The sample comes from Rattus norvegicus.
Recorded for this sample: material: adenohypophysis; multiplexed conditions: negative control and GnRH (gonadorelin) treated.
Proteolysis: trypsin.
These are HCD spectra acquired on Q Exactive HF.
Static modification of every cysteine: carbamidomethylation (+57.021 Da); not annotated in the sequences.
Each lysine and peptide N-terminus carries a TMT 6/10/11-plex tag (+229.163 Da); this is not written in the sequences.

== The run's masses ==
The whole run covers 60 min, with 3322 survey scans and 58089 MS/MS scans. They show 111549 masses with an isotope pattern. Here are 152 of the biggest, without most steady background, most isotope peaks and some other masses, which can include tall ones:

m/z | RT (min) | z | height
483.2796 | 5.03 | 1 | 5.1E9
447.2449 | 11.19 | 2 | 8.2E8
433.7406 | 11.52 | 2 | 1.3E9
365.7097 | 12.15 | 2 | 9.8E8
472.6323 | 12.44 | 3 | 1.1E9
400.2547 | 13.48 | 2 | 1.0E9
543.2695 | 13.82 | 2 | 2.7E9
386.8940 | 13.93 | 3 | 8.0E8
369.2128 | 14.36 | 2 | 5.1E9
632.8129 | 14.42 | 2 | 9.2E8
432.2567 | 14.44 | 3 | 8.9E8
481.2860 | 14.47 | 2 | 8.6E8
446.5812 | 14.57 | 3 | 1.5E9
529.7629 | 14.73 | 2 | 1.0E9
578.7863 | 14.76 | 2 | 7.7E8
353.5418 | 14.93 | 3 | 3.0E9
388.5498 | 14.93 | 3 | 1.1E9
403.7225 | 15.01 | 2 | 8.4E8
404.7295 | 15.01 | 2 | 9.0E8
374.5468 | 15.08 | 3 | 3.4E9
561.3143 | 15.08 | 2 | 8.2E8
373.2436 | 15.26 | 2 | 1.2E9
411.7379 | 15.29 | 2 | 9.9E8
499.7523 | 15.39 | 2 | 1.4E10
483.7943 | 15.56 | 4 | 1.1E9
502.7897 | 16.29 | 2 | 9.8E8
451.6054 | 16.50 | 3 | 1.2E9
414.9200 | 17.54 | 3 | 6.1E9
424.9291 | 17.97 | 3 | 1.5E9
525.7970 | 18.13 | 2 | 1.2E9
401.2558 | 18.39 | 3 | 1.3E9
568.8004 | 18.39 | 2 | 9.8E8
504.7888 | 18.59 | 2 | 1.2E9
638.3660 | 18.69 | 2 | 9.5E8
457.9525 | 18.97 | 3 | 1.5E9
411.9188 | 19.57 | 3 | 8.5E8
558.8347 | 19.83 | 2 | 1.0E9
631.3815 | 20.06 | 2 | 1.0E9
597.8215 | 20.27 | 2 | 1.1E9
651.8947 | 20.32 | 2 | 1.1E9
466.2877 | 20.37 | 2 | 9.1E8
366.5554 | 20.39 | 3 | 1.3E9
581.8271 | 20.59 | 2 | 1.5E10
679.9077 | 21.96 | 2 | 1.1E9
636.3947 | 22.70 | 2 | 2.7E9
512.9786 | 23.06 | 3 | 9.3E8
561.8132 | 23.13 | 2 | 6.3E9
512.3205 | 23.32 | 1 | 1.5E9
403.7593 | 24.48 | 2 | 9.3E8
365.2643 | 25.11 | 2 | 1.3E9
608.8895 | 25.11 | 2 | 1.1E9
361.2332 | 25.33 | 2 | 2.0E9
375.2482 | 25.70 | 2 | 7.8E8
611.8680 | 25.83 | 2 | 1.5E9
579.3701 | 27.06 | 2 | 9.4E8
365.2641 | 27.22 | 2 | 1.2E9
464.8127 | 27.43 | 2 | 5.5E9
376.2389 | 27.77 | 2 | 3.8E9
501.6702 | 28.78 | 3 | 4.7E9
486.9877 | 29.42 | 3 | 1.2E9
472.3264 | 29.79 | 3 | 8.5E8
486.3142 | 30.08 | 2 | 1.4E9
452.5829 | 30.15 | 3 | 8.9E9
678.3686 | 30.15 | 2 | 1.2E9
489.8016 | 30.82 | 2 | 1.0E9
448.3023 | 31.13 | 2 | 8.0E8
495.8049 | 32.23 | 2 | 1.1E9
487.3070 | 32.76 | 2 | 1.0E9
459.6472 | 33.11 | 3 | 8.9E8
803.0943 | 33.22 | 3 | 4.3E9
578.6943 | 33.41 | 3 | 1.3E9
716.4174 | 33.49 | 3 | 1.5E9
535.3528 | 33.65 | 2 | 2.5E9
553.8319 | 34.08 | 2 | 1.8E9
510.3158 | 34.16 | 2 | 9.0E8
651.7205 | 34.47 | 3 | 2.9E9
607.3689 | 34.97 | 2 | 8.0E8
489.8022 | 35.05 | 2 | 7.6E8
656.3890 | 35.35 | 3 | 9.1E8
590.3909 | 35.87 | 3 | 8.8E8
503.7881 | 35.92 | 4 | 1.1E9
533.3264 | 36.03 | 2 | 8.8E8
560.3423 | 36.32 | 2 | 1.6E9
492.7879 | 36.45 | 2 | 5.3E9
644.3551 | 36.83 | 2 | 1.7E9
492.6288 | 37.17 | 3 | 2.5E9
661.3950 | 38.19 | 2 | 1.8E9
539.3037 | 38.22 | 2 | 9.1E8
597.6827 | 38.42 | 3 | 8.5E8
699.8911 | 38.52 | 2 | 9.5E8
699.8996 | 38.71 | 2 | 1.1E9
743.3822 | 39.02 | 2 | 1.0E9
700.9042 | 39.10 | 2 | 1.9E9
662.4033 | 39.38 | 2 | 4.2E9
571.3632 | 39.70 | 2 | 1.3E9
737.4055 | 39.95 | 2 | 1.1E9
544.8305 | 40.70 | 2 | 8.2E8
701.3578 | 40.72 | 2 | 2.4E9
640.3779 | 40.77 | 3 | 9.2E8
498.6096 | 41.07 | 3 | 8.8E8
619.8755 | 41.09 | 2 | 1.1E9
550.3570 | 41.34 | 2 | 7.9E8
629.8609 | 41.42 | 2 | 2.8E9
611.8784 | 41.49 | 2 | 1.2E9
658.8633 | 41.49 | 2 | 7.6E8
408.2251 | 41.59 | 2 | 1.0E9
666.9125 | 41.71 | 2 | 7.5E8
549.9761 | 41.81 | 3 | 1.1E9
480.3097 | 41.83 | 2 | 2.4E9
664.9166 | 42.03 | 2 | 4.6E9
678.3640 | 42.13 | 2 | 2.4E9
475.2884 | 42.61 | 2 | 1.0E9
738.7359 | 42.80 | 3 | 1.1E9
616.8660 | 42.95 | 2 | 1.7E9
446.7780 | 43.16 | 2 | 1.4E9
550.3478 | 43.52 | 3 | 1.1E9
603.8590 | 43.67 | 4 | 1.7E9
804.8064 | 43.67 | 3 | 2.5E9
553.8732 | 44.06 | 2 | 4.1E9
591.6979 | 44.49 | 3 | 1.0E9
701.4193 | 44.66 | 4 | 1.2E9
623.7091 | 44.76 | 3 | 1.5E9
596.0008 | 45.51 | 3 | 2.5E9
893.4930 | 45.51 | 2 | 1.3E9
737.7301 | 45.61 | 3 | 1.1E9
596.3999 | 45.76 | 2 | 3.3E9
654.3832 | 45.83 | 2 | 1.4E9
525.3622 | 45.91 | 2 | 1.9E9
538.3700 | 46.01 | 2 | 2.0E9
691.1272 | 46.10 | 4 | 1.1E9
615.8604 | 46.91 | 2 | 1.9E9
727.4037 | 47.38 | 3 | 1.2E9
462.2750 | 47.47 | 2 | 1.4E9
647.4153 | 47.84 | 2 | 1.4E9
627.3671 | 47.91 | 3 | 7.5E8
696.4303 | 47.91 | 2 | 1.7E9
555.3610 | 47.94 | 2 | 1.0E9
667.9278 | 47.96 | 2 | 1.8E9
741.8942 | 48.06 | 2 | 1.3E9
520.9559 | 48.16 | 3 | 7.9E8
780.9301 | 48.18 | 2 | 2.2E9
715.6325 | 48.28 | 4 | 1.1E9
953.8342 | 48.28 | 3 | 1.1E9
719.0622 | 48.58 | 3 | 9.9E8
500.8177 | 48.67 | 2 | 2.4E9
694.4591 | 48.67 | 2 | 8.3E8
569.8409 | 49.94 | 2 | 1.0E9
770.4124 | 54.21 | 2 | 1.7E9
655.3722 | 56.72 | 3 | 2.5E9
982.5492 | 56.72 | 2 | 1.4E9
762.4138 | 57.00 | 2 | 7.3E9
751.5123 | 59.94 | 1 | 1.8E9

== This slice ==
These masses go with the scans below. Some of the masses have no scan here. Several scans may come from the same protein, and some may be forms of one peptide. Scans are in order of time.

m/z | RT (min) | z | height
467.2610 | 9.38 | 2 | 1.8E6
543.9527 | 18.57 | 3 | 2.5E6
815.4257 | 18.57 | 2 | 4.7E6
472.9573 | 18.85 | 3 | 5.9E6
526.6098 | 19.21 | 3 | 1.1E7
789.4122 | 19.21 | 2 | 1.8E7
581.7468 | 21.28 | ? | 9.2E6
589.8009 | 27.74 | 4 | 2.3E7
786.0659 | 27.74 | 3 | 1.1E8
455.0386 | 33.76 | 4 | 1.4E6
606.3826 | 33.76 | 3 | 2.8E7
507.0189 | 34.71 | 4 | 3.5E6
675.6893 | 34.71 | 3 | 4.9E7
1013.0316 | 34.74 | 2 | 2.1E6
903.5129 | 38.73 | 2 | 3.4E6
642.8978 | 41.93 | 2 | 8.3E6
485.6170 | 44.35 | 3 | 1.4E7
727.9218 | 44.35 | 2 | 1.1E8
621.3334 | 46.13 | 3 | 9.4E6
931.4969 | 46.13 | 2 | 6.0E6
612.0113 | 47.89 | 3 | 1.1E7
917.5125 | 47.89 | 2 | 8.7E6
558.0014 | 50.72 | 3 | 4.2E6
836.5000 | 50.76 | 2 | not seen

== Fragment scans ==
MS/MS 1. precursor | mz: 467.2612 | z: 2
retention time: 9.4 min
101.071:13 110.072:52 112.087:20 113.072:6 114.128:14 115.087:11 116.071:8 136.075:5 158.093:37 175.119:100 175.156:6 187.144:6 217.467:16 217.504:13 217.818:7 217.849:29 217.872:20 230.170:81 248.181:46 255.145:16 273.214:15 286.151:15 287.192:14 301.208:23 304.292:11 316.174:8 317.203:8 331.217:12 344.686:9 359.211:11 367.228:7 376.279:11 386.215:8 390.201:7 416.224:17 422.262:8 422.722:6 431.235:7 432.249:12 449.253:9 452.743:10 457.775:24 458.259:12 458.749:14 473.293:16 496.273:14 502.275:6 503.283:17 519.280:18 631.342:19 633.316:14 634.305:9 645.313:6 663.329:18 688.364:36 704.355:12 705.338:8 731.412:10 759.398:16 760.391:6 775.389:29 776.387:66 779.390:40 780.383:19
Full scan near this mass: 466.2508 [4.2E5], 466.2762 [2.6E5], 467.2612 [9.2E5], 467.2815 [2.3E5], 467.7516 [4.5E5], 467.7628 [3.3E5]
Assignment: AMAQGAR
Confidence: 0.99
Not ruled out: n/a
What each peak is:
101.071:13[imm(Q)] 110.072:52[?] 112.087:20[imm(R-17)] 113.072:6[?] 114.128:14[?] 115.087:11[?] 116.071:8[?] 136.075:5[?] 158.093:37[y1-17] 175.119:100[y1] 175.156:6[?] 187.144:6[?] 217.467:16[?] 217.504:13[?] 217.818:7[?] 217.849:29[?] 217.872:20[?] 230.170:81[intact tag] 248.181:46[?] 255.145:16[?] 273.214:15[a1] 286.151:15[y3-17] 287.192:14[?] 301.208:23[b1] 304.292:11[?] 316.174:8[?] 317.203:8[?] 331.217:12[?] 344.686:9[?] 359.211:11[?] 367.228:7[?] 376.279:11[?] 386.215:8[?] 390.201:7[?] 416.224:17[?] 422.262:8[?] 422.722:6[?] 431.235:7[y4] 432.249:12[b2] 449.253:9[?] 452.743:10[?] 457.775:24[?] 458.259:12[precursor-18^2+] 458.749:14[precursor-17^2+] 473.293:16[?] 496.273:14[?] 502.275:6[y5] 503.283:17[b3] 519.280:18[?] 631.342:19[b4] 633.316:14[y6] 634.305:9[?] 645.313:6[?] 663.329:18[?] 688.364:36[b5] 704.355:12[?] 705.338:8[?] 731.412:10[a6] 759.398:16[b6] 760.391:6[?] 775.389:29[?] 776.387:66[?] 779.390:40[?] 780.383:19[?]

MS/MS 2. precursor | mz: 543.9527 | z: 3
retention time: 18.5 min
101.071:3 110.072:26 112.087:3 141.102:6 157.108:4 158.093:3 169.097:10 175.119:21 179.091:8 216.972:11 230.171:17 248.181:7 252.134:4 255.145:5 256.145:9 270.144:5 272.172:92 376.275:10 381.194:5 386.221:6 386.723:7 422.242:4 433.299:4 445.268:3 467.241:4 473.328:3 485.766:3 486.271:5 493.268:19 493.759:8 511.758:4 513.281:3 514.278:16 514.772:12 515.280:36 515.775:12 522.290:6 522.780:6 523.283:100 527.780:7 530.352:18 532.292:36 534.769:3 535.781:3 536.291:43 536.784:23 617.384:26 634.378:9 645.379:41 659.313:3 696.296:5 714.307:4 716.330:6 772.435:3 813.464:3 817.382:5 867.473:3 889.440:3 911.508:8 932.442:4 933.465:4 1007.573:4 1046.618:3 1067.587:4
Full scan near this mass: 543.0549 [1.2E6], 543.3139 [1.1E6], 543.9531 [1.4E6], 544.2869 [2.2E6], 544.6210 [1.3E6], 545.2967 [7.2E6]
Assignment: TGSGIPATGGGTGDPR
Confidence: 0.90
Not ruled out: n/a
What each peak is:
101.071:3[?] 110.072:26[?] 112.087:3[imm(R-17)] 141.102:6[?] 157.108:4[y1-18] 158.093:3[y1-17] 169.097:10[?] 175.119:21[y1] 179.091:8[?] 216.972:11[?] 230.171:17[intact tag] 248.181:7[?] 252.134:4[int PAT-18] 255.145:5[y2-17] 256.145:9[?] 270.144:5[int PAT] 272.172:92[y2] 376.275:10[?] 381.194:5[?] 386.221:6[?] 386.723:7[?] 422.242:4[?] 433.299:4[?] 445.268:3[?] 467.241:4[?] 473.328:3[?] 485.766:3[?] 486.271:5[?] 493.268:19[?] 493.759:8[?] 511.758:4[?] 513.281:3[?] 514.278:16[b4-18] 514.772:12[?] 515.280:36[?] 515.775:12[?] 522.290:6[?] 522.780:6[?] 523.283:100[?] 527.780:7[?] 530.352:18[?] 532.292:36[b4] 534.769:3[?] 535.781:3[?] 536.291:43[?] 536.784:23[?] 617.384:26[a5] 634.378:9[?] 645.379:41[b5] 659.313:3[y7] 696.296:5[?] 714.307:4[?] 716.330:6[y8] 772.435:3[?] 813.464:3[b7] 817.382:5[y9] 867.473:3[?] 889.440:3[?] 911.508:8[?] 932.442:4[?] 933.465:4[?] 1007.573:4[?] 1046.618:3[?] 1067.587:4[?]

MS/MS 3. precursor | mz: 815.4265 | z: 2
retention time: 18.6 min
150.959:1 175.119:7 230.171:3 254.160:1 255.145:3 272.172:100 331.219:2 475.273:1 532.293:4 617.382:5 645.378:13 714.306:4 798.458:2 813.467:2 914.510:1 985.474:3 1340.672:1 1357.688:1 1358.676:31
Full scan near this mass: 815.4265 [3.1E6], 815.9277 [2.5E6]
The same neutral mass as scan 2, in a different charge state and at about the same time. The peaks in common include scan 2's b4, b5, b7, y1 and y2.
Assignment: TGSGIPATGGGTGDPR
Confidence: 0.99
Not ruled out: n/a
What each peak is:
150.959:1[?] 175.119:7[y1] 230.171:3[intact tag] 254.160:1[y2-18] 255.145:3[y2-17] 272.172:100[y2] 331.219:2[b1] 475.273:1[b3] 532.293:4[b4] 617.382:5[a5] 645.378:13[b5] 714.306:4[?] 798.458:2[?] 813.467:2[b7] 914.510:1[b8] 985.474:3[y11] 1340.672:1[b14-18] 1357.688:1[?] 1358.676:31[b14]

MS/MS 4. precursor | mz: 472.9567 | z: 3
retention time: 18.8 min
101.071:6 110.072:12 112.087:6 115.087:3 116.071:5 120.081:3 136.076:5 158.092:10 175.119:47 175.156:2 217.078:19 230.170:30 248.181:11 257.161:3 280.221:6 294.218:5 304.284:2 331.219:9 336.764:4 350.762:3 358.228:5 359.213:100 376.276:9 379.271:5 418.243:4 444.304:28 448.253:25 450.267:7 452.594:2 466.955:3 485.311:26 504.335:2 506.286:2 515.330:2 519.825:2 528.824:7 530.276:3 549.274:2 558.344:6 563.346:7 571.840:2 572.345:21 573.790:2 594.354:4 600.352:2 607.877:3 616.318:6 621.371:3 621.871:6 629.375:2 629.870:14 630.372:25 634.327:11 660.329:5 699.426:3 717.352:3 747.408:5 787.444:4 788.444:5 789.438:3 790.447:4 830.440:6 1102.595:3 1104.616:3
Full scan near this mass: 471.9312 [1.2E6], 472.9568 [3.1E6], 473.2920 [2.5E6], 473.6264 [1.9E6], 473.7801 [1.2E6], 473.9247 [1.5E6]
Assignment: KLGPDSSVR
Confidence: 0.99
Not ruled out: n/a
What each peak is:
101.071:6[?] 110.072:12[?] 112.087:6[imm(R-17)] 115.087:3[?] 116.071:5[?] 120.081:3[?] 136.076:5[?] 158.092:10[y1-17] 175.119:47[y1] 175.156:2[?] 217.078:19[?] 230.170:30[intact tag] 248.181:11[?] 257.161:3[y2-17] 280.221:6[?] 294.218:5[b1^2+] 304.284:2[?] 331.219:9[?] 336.764:4[?] 350.762:3[b2^2+] 358.228:5[?] 359.213:100[?] 376.276:9[?] 379.271:5[b3^2+] 418.243:4[?] 444.304:28[?] 448.253:25[y4] 450.267:7[?] 452.594:2[?] 466.955:3[precursor-18^3+] 485.311:26[b5^2+] 504.335:2[?] 506.286:2[?] 515.330:2[?] 519.825:2[b6-18^2+] 528.824:7[b6^2+] 530.276:3[?] 549.274:2[?] 558.344:6[?] 563.346:7[b7-18^2+] 571.840:2[?] 572.345:21[b7^2+] 573.790:2[?] 594.354:4[?] 600.352:2[?] 607.877:3[?] 616.318:6[?] 621.371:3[?] 621.871:6[b8^2+] 629.375:2[?] 629.870:14[?] 630.372:25[?] 634.327:11[?] 660.329:5[y6] 699.426:3[?] 717.352:3[y7] 747.408:5[?] 787.444:4[?] 788.444:5[?] 789.438:3[?] 790.447:4[?] 830.440:6[y8] 1102.595:3[?] 1104.616:3[?]

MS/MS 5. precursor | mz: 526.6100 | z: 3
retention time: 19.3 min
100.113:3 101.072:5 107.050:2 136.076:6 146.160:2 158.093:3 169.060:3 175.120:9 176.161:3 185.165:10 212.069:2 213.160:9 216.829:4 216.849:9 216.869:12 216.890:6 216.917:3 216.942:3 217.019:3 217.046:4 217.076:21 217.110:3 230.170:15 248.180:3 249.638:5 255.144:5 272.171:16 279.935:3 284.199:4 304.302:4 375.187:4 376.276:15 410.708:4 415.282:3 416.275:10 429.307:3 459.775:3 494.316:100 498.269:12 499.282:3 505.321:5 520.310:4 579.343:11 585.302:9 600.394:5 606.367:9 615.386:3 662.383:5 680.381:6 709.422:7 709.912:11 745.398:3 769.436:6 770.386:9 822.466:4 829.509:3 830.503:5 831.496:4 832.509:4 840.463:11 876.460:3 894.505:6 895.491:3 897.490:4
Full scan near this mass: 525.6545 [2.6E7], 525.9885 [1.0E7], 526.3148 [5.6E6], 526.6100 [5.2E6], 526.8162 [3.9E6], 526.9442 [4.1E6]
Assignment: VSYTQGQSPEPR
Confidence: 0.99
Not ruled out: n/a
What each peak is:
100.113:3[?] 101.072:5[imm(Q)] 107.050:2[?] 136.076:6[imm(Y)] 146.160:2[?] 158.093:3[y1-17] 169.060:3[?] 175.120:9[y1] 176.161:3[?] 185.165:10[?] 212.069:2[?] 213.160:9[?] 216.829:4[?] 216.849:9[?] 216.869:12[?] 216.890:6[?] 216.917:3[?] 216.942:3[?] 217.019:3[?] 217.046:4[?] 217.076:21[?] 217.110:3[?] 230.170:15[intact tag] 248.180:3[?] 249.638:5[y4^2+] 255.144:5[y2-17] 272.171:16[y2] 279.935:3[?] 284.199:4[?] 304.302:4[?] 375.187:4[?] 376.276:15[?] 410.708:4[?] 415.282:3[?] 416.275:10[b2] 429.307:3[?] 459.775:3[?] 494.316:100[?] 498.269:12[y4] 499.282:3[?] 505.321:5[?] 520.310:4[?] 579.343:11[b3] 585.302:9[y5] 600.394:5[?] 606.367:9[?] 615.386:3[?] 662.383:5[b4-18] 680.381:6[b4] 709.422:7[?] 709.912:11[?] 745.398:3[?] 769.436:6[?] 770.386:9[y7] 822.466:4[?] 829.509:3[?] 830.503:5[?] 831.496:4[?] 832.509:4[?] 840.463:11[?] 876.460:3[?] 894.505:6[?] 895.491:3[?] 897.490:4[?]

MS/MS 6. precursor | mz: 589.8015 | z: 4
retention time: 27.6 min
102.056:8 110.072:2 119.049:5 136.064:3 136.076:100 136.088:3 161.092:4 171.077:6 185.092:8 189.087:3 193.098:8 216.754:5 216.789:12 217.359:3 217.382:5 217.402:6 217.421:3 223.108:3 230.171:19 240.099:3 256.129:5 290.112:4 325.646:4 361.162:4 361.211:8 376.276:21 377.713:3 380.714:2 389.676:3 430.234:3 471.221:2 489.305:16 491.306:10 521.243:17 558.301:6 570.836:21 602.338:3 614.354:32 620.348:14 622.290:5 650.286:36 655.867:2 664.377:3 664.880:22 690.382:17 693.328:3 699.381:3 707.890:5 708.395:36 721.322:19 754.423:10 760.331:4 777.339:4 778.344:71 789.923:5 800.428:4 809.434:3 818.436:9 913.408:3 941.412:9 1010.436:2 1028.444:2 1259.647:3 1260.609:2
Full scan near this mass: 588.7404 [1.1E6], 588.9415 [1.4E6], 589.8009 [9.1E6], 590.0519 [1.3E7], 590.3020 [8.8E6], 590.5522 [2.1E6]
Assignment: MCEAGYSTSYKEDK
Confidence: 0.99
Not ruled out: n/a
What each peak is:
102.056:8[imm(E)] 110.072:2[?] 119.049:5[?] 136.064:3[?] 136.076:100[imm(Y)] 136.088:3[?] 161.092:4[int ST-28] 171.077:6[int ST-18] 185.092:8[?] 189.087:3[int ST] 193.098:8[?] 216.754:5[?] 216.789:12[?] 217.359:3[?] 217.382:5[?] 217.402:6[?] 217.421:3[?] 223.108:3[?] 230.171:19[intact tag] 240.099:3[?] 256.129:5[?] 290.112:4[?] 325.646:4[?] 361.162:4[?] 361.211:8[b1] 376.276:21[y1] 377.713:3[?] 380.714:2[?] 389.676:3[?] 430.234:3[?] 471.221:2[?] 489.305:16[y4^2+] 491.306:10[y2] 521.243:17[b2] 558.301:6[?] 570.836:21[y5^2+] 602.338:3[y3-18] 614.354:32[y6^2+] 620.348:14[y3] 622.290:5[a3] 650.286:36[b3] 655.867:2[y7-18^2+] 664.377:3[?] 664.880:22[y7^2+] 690.382:17[?] 693.328:3[a4] 699.381:3[y8-18^2+] 707.890:5[?] 708.395:36[y8^2+] 721.322:19[b4] 754.423:10[?] 760.331:4[b5-18] 777.339:4[?] 778.344:71[b5] 789.923:5[y9^2+] 800.428:4[?] 809.434:3[y10-18^2+] 818.436:9[y10^2+] 913.408:3[a6] 941.412:9[b6] 1010.436:2[b7-18] 1028.444:2[b7] 1259.647:3[?] 1260.609:2[?]

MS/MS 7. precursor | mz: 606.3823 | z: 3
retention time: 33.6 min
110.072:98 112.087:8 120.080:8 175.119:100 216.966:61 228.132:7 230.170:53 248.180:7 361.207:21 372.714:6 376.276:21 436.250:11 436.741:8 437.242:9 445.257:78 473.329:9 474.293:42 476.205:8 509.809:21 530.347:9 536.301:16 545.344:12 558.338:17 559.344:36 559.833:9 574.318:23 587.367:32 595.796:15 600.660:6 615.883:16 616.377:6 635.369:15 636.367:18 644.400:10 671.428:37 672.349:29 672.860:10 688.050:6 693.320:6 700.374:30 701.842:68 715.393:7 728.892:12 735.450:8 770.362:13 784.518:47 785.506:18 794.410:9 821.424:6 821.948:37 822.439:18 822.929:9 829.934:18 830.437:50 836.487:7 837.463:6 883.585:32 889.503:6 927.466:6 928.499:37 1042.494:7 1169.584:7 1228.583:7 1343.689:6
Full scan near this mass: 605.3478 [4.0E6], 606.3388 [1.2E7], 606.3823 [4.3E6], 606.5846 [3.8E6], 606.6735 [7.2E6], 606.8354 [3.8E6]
Assignment: KLCGTVLGGPK
Confidence: 0.90
Not ruled out: n/a
What each peak is:
110.072:98[?] 112.087:8[?] 120.080:8[?] 175.119:100[?] 216.966:61[?] 228.132:7[?] 230.170:53[intact tag] 248.180:7[?] 361.207:21[?] 372.714:6[?] 376.276:21[y1] 436.250:11[?] 436.741:8[?] 437.242:9[?] 445.257:78[?] 473.329:9[y2] 474.293:42[?] 476.205:8[?] 509.809:21[b5^2+] 530.347:9[y3] 536.301:16[?] 545.344:12[?] 558.338:17[?] 559.344:36[b6^2+] 559.833:9[?] 574.318:23[?] 587.367:32[y4] 595.796:15[?] 600.660:6[?] 615.883:16[b7^2+] 616.377:6[?] 635.369:15[?] 636.367:18[?] 644.400:10[b8^2+] 671.428:37[?] 672.349:29[?] 672.860:10[?] 688.050:6[?] 693.320:6[?] 700.374:30[?] 701.842:68[?] 715.393:7[?] 728.892:12[?] 735.450:8[?] 770.362:13[?] 784.518:47[?] 785.506:18[?] 794.410:9[?] 821.424:6[?] 821.948:37[?] 822.439:18[?] 822.929:9[?] 829.934:18[?] 830.437:50[?] 836.487:7[?] 837.463:6[?] 883.585:32[?] 889.503:6[?] 927.466:6[?] 928.499:37[?] 1042.494:7[?] 1169.584:7[?] 1228.583:7[?] 1343.689:6[?]

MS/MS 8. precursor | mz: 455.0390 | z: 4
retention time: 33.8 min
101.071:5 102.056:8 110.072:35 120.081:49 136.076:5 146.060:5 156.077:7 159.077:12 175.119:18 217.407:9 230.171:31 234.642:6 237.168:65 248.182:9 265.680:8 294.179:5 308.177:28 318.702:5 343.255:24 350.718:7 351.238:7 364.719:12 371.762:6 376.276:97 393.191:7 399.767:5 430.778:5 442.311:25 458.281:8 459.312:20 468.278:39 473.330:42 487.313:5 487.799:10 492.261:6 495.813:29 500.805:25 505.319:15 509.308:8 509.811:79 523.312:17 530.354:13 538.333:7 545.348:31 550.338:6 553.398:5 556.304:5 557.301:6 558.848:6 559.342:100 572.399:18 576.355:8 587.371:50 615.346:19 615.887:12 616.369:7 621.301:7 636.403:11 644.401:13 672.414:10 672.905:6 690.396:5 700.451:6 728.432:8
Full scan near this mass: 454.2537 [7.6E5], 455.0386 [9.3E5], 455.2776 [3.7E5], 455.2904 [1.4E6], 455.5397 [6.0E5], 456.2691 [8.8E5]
Same neutral mass as scan 7, at another charge and at about the same time. Recurring here: scan 7's b5^2+, b6^2+, b7^2+, b8^2+, y1, y2, y3 and y4.
Assignment: KLCGTVLGGPK
Confidence: 0.99
Not ruled out: n/a
What each peak is:
101.071:5[?] 102.056:8[?] 110.072:35[?] 120.081:49[?] 136.076:5[?] 146.060:5[?] 156.077:7[?] 159.077:12[int GT] 175.119:18[?] 217.407:9[?] 230.171:31[intact tag] 234.642:6[?] 237.168:65[y2^2+] 248.182:9[?] 265.680:8[y3^2+] 294.179:5[?] 308.177:28[?] 318.702:5[?] 343.255:24[?] 350.718:7[?] 351.238:7[?] 364.719:12[?] 371.762:6[?] 376.276:97[y1] 393.191:7[?] 399.767:5[?] 430.778:5[b3^2+] 442.311:25[?] 458.281:8[?] 459.312:20[?] 468.278:39[?] 473.330:42[y2] 487.313:5[?] 487.799:10[?] 492.261:6[?] 495.813:29[?] 500.805:25[b5-18^2+] 505.319:15[?] 509.308:8[?] 509.811:79[b5^2+] 523.312:17[?] 530.354:13[y3] 538.333:7[?] 545.348:31[?] 550.338:6[b6-18^2+] 553.398:5[?] 556.304:5[?] 557.301:6[?] 558.848:6[?] 559.342:100[b6^2+] 572.399:18[?] 576.355:8[?] 587.371:50[y4] 615.346:19[?] 615.887:12[b7^2+] 616.369:7[?] 621.301:7[?] 636.403:11[?] 644.401:13[b8^2+] 672.414:10[?] 672.905:6[b9^2+] 690.396:5[?] 700.451:6[y5] 728.432:8[?]

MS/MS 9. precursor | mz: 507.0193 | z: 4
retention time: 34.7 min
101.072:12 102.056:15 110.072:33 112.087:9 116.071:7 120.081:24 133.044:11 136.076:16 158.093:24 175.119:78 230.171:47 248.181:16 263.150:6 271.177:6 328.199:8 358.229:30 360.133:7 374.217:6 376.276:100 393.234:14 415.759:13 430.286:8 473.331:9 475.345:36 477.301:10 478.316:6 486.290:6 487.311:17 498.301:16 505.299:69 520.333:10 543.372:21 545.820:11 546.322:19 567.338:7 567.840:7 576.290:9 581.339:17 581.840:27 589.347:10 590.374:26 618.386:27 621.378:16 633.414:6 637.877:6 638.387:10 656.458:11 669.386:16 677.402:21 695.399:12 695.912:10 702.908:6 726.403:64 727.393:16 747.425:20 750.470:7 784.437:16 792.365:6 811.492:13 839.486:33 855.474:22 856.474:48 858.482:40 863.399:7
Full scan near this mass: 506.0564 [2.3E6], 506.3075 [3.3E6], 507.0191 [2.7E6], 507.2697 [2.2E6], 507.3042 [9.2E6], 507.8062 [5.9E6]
Assignment: QFLECAQNQSDVK
Confidence: 0.99
Not ruled out: n/a
What each peak is:
101.072:12[imm(Q)] 102.056:15[imm(E)] 110.072:33[?] 112.087:9[?] 116.071:7[?] 120.081:24[imm(F)] 133.044:11[imm(C(cam))] 136.076:16[?] 158.093:24[?] 175.119:78[?] 230.171:47[intact tag] 248.181:16[?] 263.150:6[?] 271.177:6[?] 328.199:8[?] 358.229:30[b1] 360.133:7[int CAQ] 374.217:6[?] 376.276:100[y1] 393.234:14[?] 415.759:13[?] 430.286:8[?] 473.331:9[?] 475.345:36[y2] 477.301:10[a2] 478.316:6[?] 486.290:6[?] 487.311:17[?] 498.301:16[?] 505.299:69[b2] 520.333:10[?] 543.372:21[?] 545.820:11[?] 546.322:19[?] 567.338:7[?] 567.840:7[?] 576.290:9[?] 581.339:17[?] 581.840:27[?] 589.347:10[?] 590.374:26[y3] 618.386:27[b3] 621.378:16[?] 633.414:6[?] 637.877:6[?] 638.387:10[?] 656.458:11[?] 669.386:16[?] 677.402:21[y4] 695.399:12[?] 695.912:10[?] 702.908:6[?] 726.403:64[?] 727.393:16[?] 747.425:20[b4] 750.470:7[?] 784.437:16[?] 792.365:6[?] 811.492:13[?] 839.486:33[?] 855.474:22[?] 856.474:48[?] 858.482:40[?] 863.399:7[?]

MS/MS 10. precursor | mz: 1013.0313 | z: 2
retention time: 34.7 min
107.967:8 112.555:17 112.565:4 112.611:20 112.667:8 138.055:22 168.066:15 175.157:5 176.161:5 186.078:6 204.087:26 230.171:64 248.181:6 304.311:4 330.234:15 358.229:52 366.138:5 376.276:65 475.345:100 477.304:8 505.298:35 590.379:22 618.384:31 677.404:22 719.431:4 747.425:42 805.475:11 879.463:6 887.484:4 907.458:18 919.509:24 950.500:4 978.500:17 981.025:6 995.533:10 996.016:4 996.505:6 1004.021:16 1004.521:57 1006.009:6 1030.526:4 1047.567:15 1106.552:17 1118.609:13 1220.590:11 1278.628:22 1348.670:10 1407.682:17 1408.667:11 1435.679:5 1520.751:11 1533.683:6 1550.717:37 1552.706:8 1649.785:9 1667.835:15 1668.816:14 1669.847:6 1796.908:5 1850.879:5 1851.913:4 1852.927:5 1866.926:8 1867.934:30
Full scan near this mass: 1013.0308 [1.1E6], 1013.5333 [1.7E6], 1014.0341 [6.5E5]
Same neutral mass as scan 9, at another charge and at about the same time. The peaks in common include that scan's b1, b2, b3, b4, y1, y2, y3 and y4.
Assignment: QFLECAQNQSDVK
Confidence: 0.99
Not ruled out: n/a
What each peak is:
107.967:8[?] 112.555:17[?] 112.565:4[?] 112.611:20[?] 112.667:8[?] 138.055:22[?] 168.066:15[?] 175.157:5[?] 176.161:5[?] 186.078:6[?] 204.087:26[?] 230.171:64[intact tag] 248.181:6[?] 304.311:4[?] 330.234:15[a1] 358.229:52[b1] 366.138:5[?] 376.276:65[y1] 475.345:100[y2] 477.304:8[a2] 505.298:35[b2] 590.379:22[y3] 618.384:31[b3] 677.404:22[y4] 719.431:4[a4] 747.425:42[b4] 805.475:11[y5] 879.463:6[a5] 887.484:4[?] 907.458:18[b5] 919.509:24[y6] 950.500:4[a6] 978.500:17[b6] 981.025:6[?] 995.533:10[?] 996.016:4[?] 996.505:6[?] 1004.021:16[precursor-18^2+] 1004.521:57[precursor-17^2+] 1006.009:6[?] 1030.526:4[y7-17] 1047.567:15[y7] 1106.552:17[b7] 1118.609:13[y8] 1220.590:11[b8] 1278.628:22[y9] 1348.670:10[b9] 1407.682:17[y10] 1408.667:11[?] 1435.679:5[b10] 1520.751:11[y11] 1533.683:6[b11-17] 1550.717:37[b11] 1552.706:8[?] 1649.785:9[b12] 1667.835:15[y12] 1668.816:14[?] 1669.847:6[?] 1796.908:5[?] 1850.879:5[?] 1851.913:4[?] 1852.927:5[?] 1866.926:8[?] 1867.934:30[?]

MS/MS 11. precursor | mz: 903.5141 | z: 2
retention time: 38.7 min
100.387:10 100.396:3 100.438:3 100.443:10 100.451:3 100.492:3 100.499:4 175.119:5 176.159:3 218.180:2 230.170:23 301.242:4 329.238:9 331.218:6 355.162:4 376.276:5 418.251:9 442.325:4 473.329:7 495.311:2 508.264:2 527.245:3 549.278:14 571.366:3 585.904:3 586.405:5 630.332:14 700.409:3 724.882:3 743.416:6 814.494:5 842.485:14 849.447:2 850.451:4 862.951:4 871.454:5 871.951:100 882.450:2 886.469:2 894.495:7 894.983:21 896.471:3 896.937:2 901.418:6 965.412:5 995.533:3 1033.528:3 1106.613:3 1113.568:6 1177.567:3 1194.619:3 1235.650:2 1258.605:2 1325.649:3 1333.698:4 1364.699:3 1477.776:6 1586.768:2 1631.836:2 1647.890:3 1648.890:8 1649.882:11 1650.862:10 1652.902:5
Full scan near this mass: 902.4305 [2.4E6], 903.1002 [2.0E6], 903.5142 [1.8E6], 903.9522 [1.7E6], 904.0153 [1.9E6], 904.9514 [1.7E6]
Assignment: unknown

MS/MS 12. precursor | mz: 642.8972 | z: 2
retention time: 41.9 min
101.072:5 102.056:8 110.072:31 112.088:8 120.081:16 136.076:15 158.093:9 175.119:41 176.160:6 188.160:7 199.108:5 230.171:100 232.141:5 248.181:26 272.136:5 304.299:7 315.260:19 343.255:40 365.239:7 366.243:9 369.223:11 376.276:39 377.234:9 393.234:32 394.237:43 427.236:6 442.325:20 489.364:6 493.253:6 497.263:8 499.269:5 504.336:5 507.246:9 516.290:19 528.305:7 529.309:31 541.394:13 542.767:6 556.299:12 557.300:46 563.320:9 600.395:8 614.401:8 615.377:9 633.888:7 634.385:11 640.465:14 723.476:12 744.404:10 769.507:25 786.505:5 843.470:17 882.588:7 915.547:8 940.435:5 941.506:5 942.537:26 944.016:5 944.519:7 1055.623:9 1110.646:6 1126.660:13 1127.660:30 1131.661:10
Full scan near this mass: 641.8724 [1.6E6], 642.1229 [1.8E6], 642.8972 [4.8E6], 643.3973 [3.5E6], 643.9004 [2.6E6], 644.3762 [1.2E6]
Assignment: LVVVELNNR
Confidence: 0.99
Not ruled out: n/a
What each peak is:
101.072:5[?] 102.056:8[imm(E)] 110.072:31[?] 112.088:8[imm(R-17)] 120.081:16[?] 136.076:15[?] 158.093:9[y1-17] 175.119:41[y1] 176.160:6[?] 188.160:7[?] 199.108:5[?] 230.171:100[intact tag] 232.141:5[?] 248.181:26[?] 272.136:5[y2-17] 304.299:7[?] 315.260:19[a1] 343.255:40[b1] 365.239:7[?] 366.243:9[?] 369.223:11[?] 376.276:39[?] 377.234:9[?] 393.234:32[?] 394.237:43[?] 427.236:6[?] 442.325:20[b2] 489.364:6[?] 493.253:6[?] 497.263:8[?] 499.269:5[y4-17] 504.336:5[?] 507.246:9[?] 516.290:19[y4] 528.305:7[?] 529.309:31[?] 541.394:13[b3] 542.767:6[?] 556.299:12[?] 557.300:46[?] 563.320:9[?] 600.395:8[?] 614.401:8[?] 615.377:9[?] 633.888:7[precursor-18^2+] 634.385:11[precursor-17^2+] 640.465:14[b4] 723.476:12[?] 744.404:10[y6] 769.507:25[b5] 786.505:5[?] 843.470:17[y7] 882.588:7[b6] 915.547:8[?] 940.435:5[?] 941.506:5[?] 942.537:26[y8] 944.016:5[?] 944.519:7[?] 1055.623:9[?] 1110.646:6[?] 1126.660:13[?] 1127.660:30[?] 1131.661:10[?]

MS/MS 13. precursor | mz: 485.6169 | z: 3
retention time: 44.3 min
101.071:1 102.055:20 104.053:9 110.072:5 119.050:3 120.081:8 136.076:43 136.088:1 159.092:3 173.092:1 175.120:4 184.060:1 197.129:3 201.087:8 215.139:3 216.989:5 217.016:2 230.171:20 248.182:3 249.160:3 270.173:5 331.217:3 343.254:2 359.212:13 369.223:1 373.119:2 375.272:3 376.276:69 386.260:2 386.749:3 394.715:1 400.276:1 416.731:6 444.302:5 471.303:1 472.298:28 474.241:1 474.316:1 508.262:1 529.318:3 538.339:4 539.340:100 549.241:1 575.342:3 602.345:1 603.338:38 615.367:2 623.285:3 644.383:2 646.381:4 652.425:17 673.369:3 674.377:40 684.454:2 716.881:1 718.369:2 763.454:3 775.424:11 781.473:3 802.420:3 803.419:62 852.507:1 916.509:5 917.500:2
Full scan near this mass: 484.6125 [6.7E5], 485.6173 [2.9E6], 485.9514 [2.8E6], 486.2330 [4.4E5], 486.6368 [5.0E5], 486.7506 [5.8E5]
Assignment: EIMAEIYK
Confidence: 0.99
Not ruled out: n/a
What each peak is:
101.071:1[?] 102.055:20[imm(E)] 104.053:9[imm(M)] 110.072:5[?] 119.050:3[?] 120.081:8[?] 136.076:43[imm(Y)] 136.088:1[?] 159.092:3[?] 173.092:1[int AE-28] 175.120:4[?] 184.060:1[?] 197.129:3[?] 201.087:8[int AE] 215.139:3[?] 216.989:5[?] 217.016:2[?] 230.171:20[intact tag] 248.182:3[?] 249.160:3[?] 270.173:5[y2^2+] 331.217:3[a1] 343.254:2[?] 359.212:13[b1] 369.223:1[?] 373.119:2[?] 375.272:3[?] 376.276:69[y1] 386.260:2[?] 386.749:3[?] 394.715:1[?] 400.276:1[?] 416.731:6[?] 444.302:5[a2] 471.303:1[?] 472.298:28[b2] 474.241:1[?] 474.316:1[?] 508.262:1[?] 529.318:3[?] 538.339:4[?] 539.340:100[y2] 549.241:1[?] 575.342:3[a3] 602.345:1[?] 603.338:38[b3] 615.367:2[?] 623.285:3[?] 644.383:2[?] 646.381:4[a4] 652.425:17[y3] 673.369:3[?] 674.377:40[b4] 684.454:2[?] 716.881:1[?] 718.369:2[?] 763.454:3[y4-18] 775.424:11[a5] 781.473:3[y4] 802.420:3[?] 803.419:62[b5] 852.507:1[y5] 916.509:5[b6] 917.500:2[?]

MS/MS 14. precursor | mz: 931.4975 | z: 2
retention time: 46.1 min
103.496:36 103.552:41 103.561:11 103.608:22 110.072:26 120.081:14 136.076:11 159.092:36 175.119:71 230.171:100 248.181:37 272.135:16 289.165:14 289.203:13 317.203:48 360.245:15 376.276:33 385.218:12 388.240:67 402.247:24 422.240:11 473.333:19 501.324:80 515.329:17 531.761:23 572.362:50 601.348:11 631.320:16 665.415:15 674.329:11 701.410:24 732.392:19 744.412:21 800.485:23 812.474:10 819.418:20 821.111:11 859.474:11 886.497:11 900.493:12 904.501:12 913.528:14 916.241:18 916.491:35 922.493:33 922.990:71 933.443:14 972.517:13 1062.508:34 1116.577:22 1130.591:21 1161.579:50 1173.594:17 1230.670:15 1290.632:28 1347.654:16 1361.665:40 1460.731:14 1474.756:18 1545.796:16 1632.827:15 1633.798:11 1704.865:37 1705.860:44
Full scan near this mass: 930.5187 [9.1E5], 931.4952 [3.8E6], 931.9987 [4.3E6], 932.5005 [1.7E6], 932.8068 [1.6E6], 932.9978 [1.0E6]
Assignment: SALACSNEVWILNR
Confidence: 0.99
Not ruled out: n/a
What each peak is:
103.496:36[?] 103.552:41[?] 103.561:11[?] 103.608:22[?] 110.072:26[?] 120.081:14[?] 136.076:11[?] 159.092:36[imm(W)] 175.119:71[y1] 230.171:100[intact tag] 248.181:37[?] 272.135:16[y2-17] 289.165:14[y2] 289.203:13[a1] 317.203:48[b1] 360.245:15[a2] 376.276:33[?] 385.218:12[y3-17] 388.240:67[b2] 402.247:24[y3] 422.240:11[?] 473.333:19[a3] 501.324:80[b3] 515.329:17[y4] 531.761:23[?] 572.362:50[b4] 601.348:11[?] 631.320:16[?] 665.415:15[?] 674.329:11[?] 701.410:24[y5] 732.392:19[b5] 744.412:21[?] 800.485:23[y6] 812.474:10[?] 819.418:20[b6] 821.111:11[?] 859.474:11[?] 886.497:11[?] 900.493:12[?] 904.501:12[?] 913.528:14[?] 916.241:18[?] 916.491:35[?] 922.493:33[precursor-18^2+] 922.990:71[precursor-17^2+] 933.443:14[?] 972.517:13[?] 1062.508:34[b8] 1116.577:22[?] 1130.591:21[y9] 1161.579:50[b9] 1173.594:17[?] 1230.670:15[?] 1290.632:28[y10] 1347.654:16[b10] 1361.665:40[y11] 1460.731:14[b11] 1474.756:18[y12] 1545.796:16[y13] 1632.827:15[?] 1633.798:11[?] 1704.865:37[?] 1705.860:44[?]

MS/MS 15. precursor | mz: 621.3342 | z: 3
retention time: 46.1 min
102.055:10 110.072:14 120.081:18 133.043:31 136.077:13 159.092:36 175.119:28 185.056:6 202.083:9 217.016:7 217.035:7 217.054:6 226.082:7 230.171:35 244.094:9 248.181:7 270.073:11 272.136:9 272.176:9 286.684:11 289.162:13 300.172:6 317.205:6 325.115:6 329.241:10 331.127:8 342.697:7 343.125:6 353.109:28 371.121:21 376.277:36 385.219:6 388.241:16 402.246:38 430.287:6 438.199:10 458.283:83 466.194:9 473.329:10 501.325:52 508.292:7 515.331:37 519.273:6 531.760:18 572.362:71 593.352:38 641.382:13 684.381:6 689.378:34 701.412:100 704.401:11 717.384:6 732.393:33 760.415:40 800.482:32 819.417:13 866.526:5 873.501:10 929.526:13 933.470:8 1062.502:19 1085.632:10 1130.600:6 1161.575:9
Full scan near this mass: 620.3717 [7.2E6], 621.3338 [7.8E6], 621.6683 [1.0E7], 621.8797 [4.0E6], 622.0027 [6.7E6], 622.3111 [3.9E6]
Same neutral mass as scan 14, in a different charge state and at about the same time. Shared peaks include that scan's b9, y1, y2, y3, y4, y5, y6 and y9.
Assignment: SALACSNEVWILNR
Confidence: 0.99
Not ruled out: n/a
What each peak is:
102.055:10[imm(E)] 110.072:14[?] 120.081:18[?] 133.043:31[imm(C(cam))] 136.077:13[?] 159.092:36[imm(W)] 175.119:28[y1] 185.056:6[?] 202.083:9[int SN] 217.016:7[?] 217.035:7[?] 217.054:6[?] 226.082:7[int NE-18] 230.171:35[intact tag] 244.094:9[int NE] 248.181:7[?] 270.073:11[?] 272.136:9[y2-17] 272.176:9[int WI-28] 286.684:11[?] 289.162:13[y2] 300.172:6[int WI] 317.205:6[b1] 325.115:6[?] 329.241:10[?] 331.127:8[int SNE] 342.697:7[y5-17^2+] 343.125:6[?] 353.109:28[?] 371.121:21[?] 376.277:36[?] 385.219:6[y3-17] 388.241:16[b2] 402.246:38[y3] 430.287:6[?] 438.199:10[?] 458.283:83[?] 466.194:9[?] 473.329:10[a3] 501.325:52[b3] 508.292:7[?] 515.331:37[y4] 519.273:6[?] 531.760:18[?] 572.362:71[b4] 593.352:38[?] 641.382:13[?] 684.381:6[y5-17] 689.378:34[?] 701.412:100[y5] 704.401:11[a5] 717.384:6[?] 732.393:33[b5] 760.415:40[?] 800.482:32[y6] 819.417:13[?] 866.526:5[?] 873.501:10[?] 929.526:13[y7] 933.470:8[b7] 1062.502:19[b8] 1085.632:10[?] 1130.600:6[y9] 1161.575:9[b9]

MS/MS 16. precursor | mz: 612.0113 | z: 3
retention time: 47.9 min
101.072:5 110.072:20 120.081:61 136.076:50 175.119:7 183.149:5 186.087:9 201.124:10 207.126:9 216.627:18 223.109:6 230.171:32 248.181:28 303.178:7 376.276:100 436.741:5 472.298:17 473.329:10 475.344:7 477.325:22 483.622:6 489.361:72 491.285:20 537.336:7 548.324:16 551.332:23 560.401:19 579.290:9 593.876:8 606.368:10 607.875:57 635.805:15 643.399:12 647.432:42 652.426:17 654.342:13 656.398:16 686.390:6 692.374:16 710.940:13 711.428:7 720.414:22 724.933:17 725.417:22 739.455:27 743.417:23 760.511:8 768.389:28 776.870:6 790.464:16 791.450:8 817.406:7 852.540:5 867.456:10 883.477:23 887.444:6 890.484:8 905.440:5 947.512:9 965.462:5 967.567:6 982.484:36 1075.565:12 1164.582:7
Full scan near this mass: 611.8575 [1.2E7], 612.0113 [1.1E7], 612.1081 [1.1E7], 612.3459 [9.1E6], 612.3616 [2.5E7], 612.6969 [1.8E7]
Assignment: NFYNVDISYLK
Confidence: 0.99
Not ruled out: n/a
What each peak is:
101.072:5[?] 110.072:20[?] 120.081:61[imm(F)] 136.076:50[imm(Y)] 175.119:7[?] 183.149:5[?] 186.087:9[?] 201.124:10[?] 207.126:9[?] 216.627:18[?] 223.109:6[?] 230.171:32[intact tag] 248.181:28[?] 303.178:7[?] 376.276:100[y1] 436.741:5[?] 472.298:17[?] 473.329:10[?] 475.344:7[?] 477.325:22[?] 483.622:6[?] 489.361:72[y2] 491.285:20[b2] 537.336:7[?] 548.324:16[?] 551.332:23[?] 560.401:19[?] 579.290:9[?] 593.876:8[?] 606.368:10[?] 607.875:57[?] 635.805:15[?] 643.399:12[?] 647.432:42[?] 652.426:17[y3] 654.342:13[b3] 656.398:16[?] 686.390:6[?] 692.374:16[?] 710.940:13[?] 711.428:7[?] 720.414:22[?] 724.933:17[?] 725.417:22[?] 739.455:27[y4] 743.417:23[?] 760.511:8[?] 768.389:28[b4] 776.870:6[?] 790.464:16[?] 791.450:8[?] 817.406:7[?] 852.540:5[y5] 867.456:10[b5] 883.477:23[?] 887.444:6[?] 890.484:8[?] 905.440:5[?] 947.512:9[?] 965.462:5[b6-17] 967.567:6[y6] 982.484:36[b6] 1075.565:12[?] 1164.582:7[b8-18]

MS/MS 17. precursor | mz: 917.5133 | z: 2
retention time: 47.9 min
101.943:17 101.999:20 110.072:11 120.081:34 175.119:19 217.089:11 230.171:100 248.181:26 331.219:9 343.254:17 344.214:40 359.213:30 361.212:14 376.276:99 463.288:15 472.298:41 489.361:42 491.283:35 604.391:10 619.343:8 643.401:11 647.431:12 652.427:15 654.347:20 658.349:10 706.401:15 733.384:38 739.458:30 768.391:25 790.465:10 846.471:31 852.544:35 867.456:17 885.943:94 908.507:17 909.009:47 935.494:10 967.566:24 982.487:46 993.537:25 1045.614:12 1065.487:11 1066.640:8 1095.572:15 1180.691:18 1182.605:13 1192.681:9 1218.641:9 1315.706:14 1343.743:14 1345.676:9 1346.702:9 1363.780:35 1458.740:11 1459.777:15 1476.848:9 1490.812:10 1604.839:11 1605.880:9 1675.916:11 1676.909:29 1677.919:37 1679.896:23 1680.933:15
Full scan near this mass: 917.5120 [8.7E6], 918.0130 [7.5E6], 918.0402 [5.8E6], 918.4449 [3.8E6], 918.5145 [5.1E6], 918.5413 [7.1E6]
The same neutral mass as scan 16, in a different charge state and at about the same time. The peaks in common include that scan's b5, b6, y1, y2, y3, y4, y5 and y6.
Assignment: NFYNVDISYLK
Confidence: 0.99
Not ruled out: n/a
What each peak is:
101.943:17[?] 101.999:20[?] 110.072:11[?] 120.081:34[imm(F)] 175.119:19[?] 217.089:11[?] 230.171:100[intact tag] 248.181:26[?] 331.219:9[?] 343.254:17[?] 344.214:40[b1] 359.213:30[?] 361.212:14[?] 376.276:99[y1] 463.288:15[a2] 472.298:41[?] 489.361:42[y2] 491.283:35[b2] 604.391:10[?] 619.343:8[?] 643.401:11[?] 647.431:12[?] 652.427:15[y3] 654.347:20[b3] 658.349:10[?] 706.401:15[?] 733.384:38[?] 739.458:30[y4] 768.391:25[b4] 790.465:10[?] 846.471:31[?] 852.544:35[y5] 867.456:17[b5] 885.943:94[?] 908.507:17[precursor-18^2+] 909.009:47[precursor-17^2+] 935.494:10[?] 967.566:24[y6] 982.487:46[b6] 993.537:25[?] 1045.614:12[?] 1065.487:11[?] 1066.640:8[y7] 1095.572:15[b7] 1180.691:18[y8] 1182.605:13[b8] 1192.681:9[?] 1218.641:9[?] 1315.706:14[?] 1343.743:14[y9] 1345.676:9[b9] 1346.702:9[?] 1363.780:35[?] 1458.740:11[b10] 1459.777:15[?] 1476.848:9[?] 1490.812:10[y10] 1604.839:11[?] 1605.880:9[?] 1675.916:11[?] 1676.909:29[?] 1677.919:37[?] 1679.896:23[?] 1680.933:15[?]

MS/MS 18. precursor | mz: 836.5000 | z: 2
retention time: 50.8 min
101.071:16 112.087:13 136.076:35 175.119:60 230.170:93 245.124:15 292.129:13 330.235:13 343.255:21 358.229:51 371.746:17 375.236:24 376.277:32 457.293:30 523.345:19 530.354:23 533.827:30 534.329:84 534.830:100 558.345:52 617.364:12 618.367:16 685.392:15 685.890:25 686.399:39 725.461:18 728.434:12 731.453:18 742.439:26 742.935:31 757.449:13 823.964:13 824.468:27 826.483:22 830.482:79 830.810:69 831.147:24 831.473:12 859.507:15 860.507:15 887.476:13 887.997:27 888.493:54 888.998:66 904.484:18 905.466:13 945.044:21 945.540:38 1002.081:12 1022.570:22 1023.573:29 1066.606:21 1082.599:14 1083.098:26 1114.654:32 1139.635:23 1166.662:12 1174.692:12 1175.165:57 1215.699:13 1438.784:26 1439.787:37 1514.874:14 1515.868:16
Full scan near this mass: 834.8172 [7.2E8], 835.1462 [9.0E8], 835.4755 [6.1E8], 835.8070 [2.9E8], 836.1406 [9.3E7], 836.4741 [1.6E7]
Assignment: QVTPLFAYFK
Confidence: 0.99
Not ruled out: n/a
What each peak is:
101.071:16[imm(Q)] 112.087:13[?] 136.076:35[imm(Y)] 175.119:60[?] 230.170:93[intact tag] 245.124:15[?] 292.129:13[?] 330.235:13[a1] 343.255:21[?] 358.229:51[b1] 371.746:17[?] 375.236:24[?] 376.277:32[y1] 457.293:30[b2] 523.345:19[y2] 530.354:23[a3] 533.827:30[?] 534.329:84[?] 534.830:100[?] 558.345:52[b3] 617.364:12[?] 618.367:16[?] 685.392:15[?] 685.890:25[?] 686.399:39[y3] 725.461:18[?] 728.434:12[?] 731.453:18[?] 742.439:26[?] 742.935:31[?] 757.449:13[y4] 823.964:13[?] 824.468:27[?] 826.483:22[?] 830.482:79[?] 830.810:69[?] 831.147:24[?] 831.473:12[?] 859.507:15[?] 860.507:15[?] 887.476:13[y5-17] 887.997:27[?] 888.493:54[?] 888.998:66[?] 904.484:18[?] 905.466:13[?] 945.044:21[?] 945.540:38[?] 1002.081:12[?] 1022.570:22[?] 1023.573:29[?] 1066.606:21[?] 1082.599:14[?] 1083.098:26[?] 1114.654:32[y7] 1139.635:23[?] 1166.662:12[?] 1174.692:12[?] 1175.165:57[?] 1215.699:13[y8] 1438.784:26[?] 1439.787:37[?] 1514.874:14[?] 1515.868:16[?]

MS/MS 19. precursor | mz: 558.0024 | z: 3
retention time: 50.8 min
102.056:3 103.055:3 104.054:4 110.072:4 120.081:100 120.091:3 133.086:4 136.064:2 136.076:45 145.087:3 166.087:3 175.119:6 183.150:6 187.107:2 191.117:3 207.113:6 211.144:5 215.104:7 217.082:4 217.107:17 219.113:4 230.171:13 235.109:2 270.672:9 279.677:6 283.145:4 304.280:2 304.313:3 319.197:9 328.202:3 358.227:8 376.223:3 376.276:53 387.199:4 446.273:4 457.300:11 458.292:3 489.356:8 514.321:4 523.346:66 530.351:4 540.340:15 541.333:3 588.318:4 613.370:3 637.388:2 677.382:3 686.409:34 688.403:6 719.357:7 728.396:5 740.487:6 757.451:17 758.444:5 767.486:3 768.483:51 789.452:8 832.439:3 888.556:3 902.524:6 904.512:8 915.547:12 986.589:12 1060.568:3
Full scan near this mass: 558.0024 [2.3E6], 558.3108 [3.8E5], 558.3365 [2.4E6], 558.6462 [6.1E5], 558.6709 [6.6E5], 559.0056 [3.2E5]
The same neutral mass as scan 18, at another charge and at about the same time. Recurring here: scan 18's b1, b2, y1, y2, y3 and y4.
Assignment: QVTPLFAYFK
Confidence: 0.99
Not ruled out: n/a
What each peak is:
102.056:3[?] 103.055:3[?] 104.054:4[?] 110.072:4[?] 120.081:100[imm(F)] 120.091:3[?] 133.086:4[?] 136.064:2[?] 136.076:45[imm(Y)] 145.087:3[?] 166.087:3[?] 175.119:6[?] 183.150:6[int PL-28] 187.107:2[?] 191.117:3[int FA-28] 207.113:6[int AY-28] 211.144:5[int PL] 215.104:7[?] 217.082:4[?] 217.107:17[?] 219.113:4[int FA] 230.171:13[intact tag] 235.109:2[int AY] 270.672:9[?] 279.677:6[?] 283.145:4[?] 304.280:2[?] 304.313:3[?] 319.197:9[?] 328.202:3[?] 358.227:8[b1] 376.223:3[?] 376.276:53[y1] 387.199:4[?] 446.273:4[?] 457.300:11[b2] 458.292:3[?] 489.356:8[?] 514.321:4[?] 523.346:66[y2] 530.351:4[a3] 540.340:15[b3-18] 541.333:3[?] 588.318:4[?] 613.370:3[?] 637.388:2[b4-18] 677.382:3[?] 686.409:34[y3] 688.403:6[?] 719.357:7[?] 728.396:5[?] 740.487:6[a5] 757.451:17[y4] 758.444:5[?] 767.486:3[?] 768.483:51[b5] 789.452:8[?] 832.439:3[?] 888.556:3[?] 902.524:6[?] 904.512:8[y5] 915.547:12[b6] 986.589:12[b7] 1060.568:3[?]

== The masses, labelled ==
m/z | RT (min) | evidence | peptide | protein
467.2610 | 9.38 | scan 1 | AMAQGAR | Akap17a
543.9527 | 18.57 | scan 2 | TGSGIPATGGGTGDPR | Akap17a
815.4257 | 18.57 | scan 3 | TGSGIPATGGGTGDPR | Akap17a
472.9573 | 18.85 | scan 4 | KLGPDSSVR | Hectd1
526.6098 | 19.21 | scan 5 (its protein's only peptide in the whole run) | VSYTQGQSPEPR | UPF0598 protein C8orf82 homolog (Q642A4) (rests on one peptide)
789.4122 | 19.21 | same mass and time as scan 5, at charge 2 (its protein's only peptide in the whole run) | VSYTQGQSPEPR | UPF0598 protein C8orf82 homolog (Q642A4) (rests on one peptide)
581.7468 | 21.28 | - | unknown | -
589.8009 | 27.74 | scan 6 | MCEAGYSTSYKEDK | Ctsb
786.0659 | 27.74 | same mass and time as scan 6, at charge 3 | MCEAGYSTSYKEDK | Ctsb
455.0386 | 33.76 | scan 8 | KLCGTVLGGPK | a variant or close relative of Ctsb
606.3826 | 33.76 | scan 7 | KLCGTVLGGPK | a variant or close relative of Ctsb
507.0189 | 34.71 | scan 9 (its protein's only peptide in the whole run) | QFLECAQNQSDVK | Chchd2l3 (rests on one peptide)
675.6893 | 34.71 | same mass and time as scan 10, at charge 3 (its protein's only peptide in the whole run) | QFLECAQNQSDVK | Chchd2l3 (rests on one peptide)
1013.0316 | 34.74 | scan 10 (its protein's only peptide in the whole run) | QFLECAQNQSDVK | Chchd2l3 (rests on one peptide)
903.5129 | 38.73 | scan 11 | unknown | -
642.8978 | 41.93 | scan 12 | LVVVELNNR | Hectd1
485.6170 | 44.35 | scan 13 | EIMAEIYK | Ctsb
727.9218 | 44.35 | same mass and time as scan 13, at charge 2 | EIMAEIYK | Ctsb
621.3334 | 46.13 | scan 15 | SALACSNEVWILNR | Anpep
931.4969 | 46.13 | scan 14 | SALACSNEVWILNR | Anpep
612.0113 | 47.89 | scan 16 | NFYNVDISYLK | Ctsb
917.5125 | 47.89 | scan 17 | NFYNVDISYLK | Ctsb
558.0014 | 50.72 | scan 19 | QVTPLFAYFK | Anpep
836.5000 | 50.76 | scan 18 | QVTPLFAYFK | Anpep

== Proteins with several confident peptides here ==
- Scans 1, 2 and 3: 2 peptides of A-kinase anchoring protein 17A (Akap17a, F1MAF2). These scans cover residues 72-78 and 546-561 of its 712 residues.
- Scans 4 and 12: 2 peptides of E3 ubiquitin-protein ligase (Hectd1, D3ZLS5). These scans cover residues 106-114 and 1463-1471 of its 2610 residues.
- Scans 6, 7, 8, 13, 16 and 17: 4 peptides of Cathepsin B (Ctsb, P00787) or of its close relatives.
- Scans 14, 15, 18 and 19: 2 peptides of Aminopeptidase N (Anpep, P15684). These scans cover residues 724-733 and 829-842 of its 965 residues.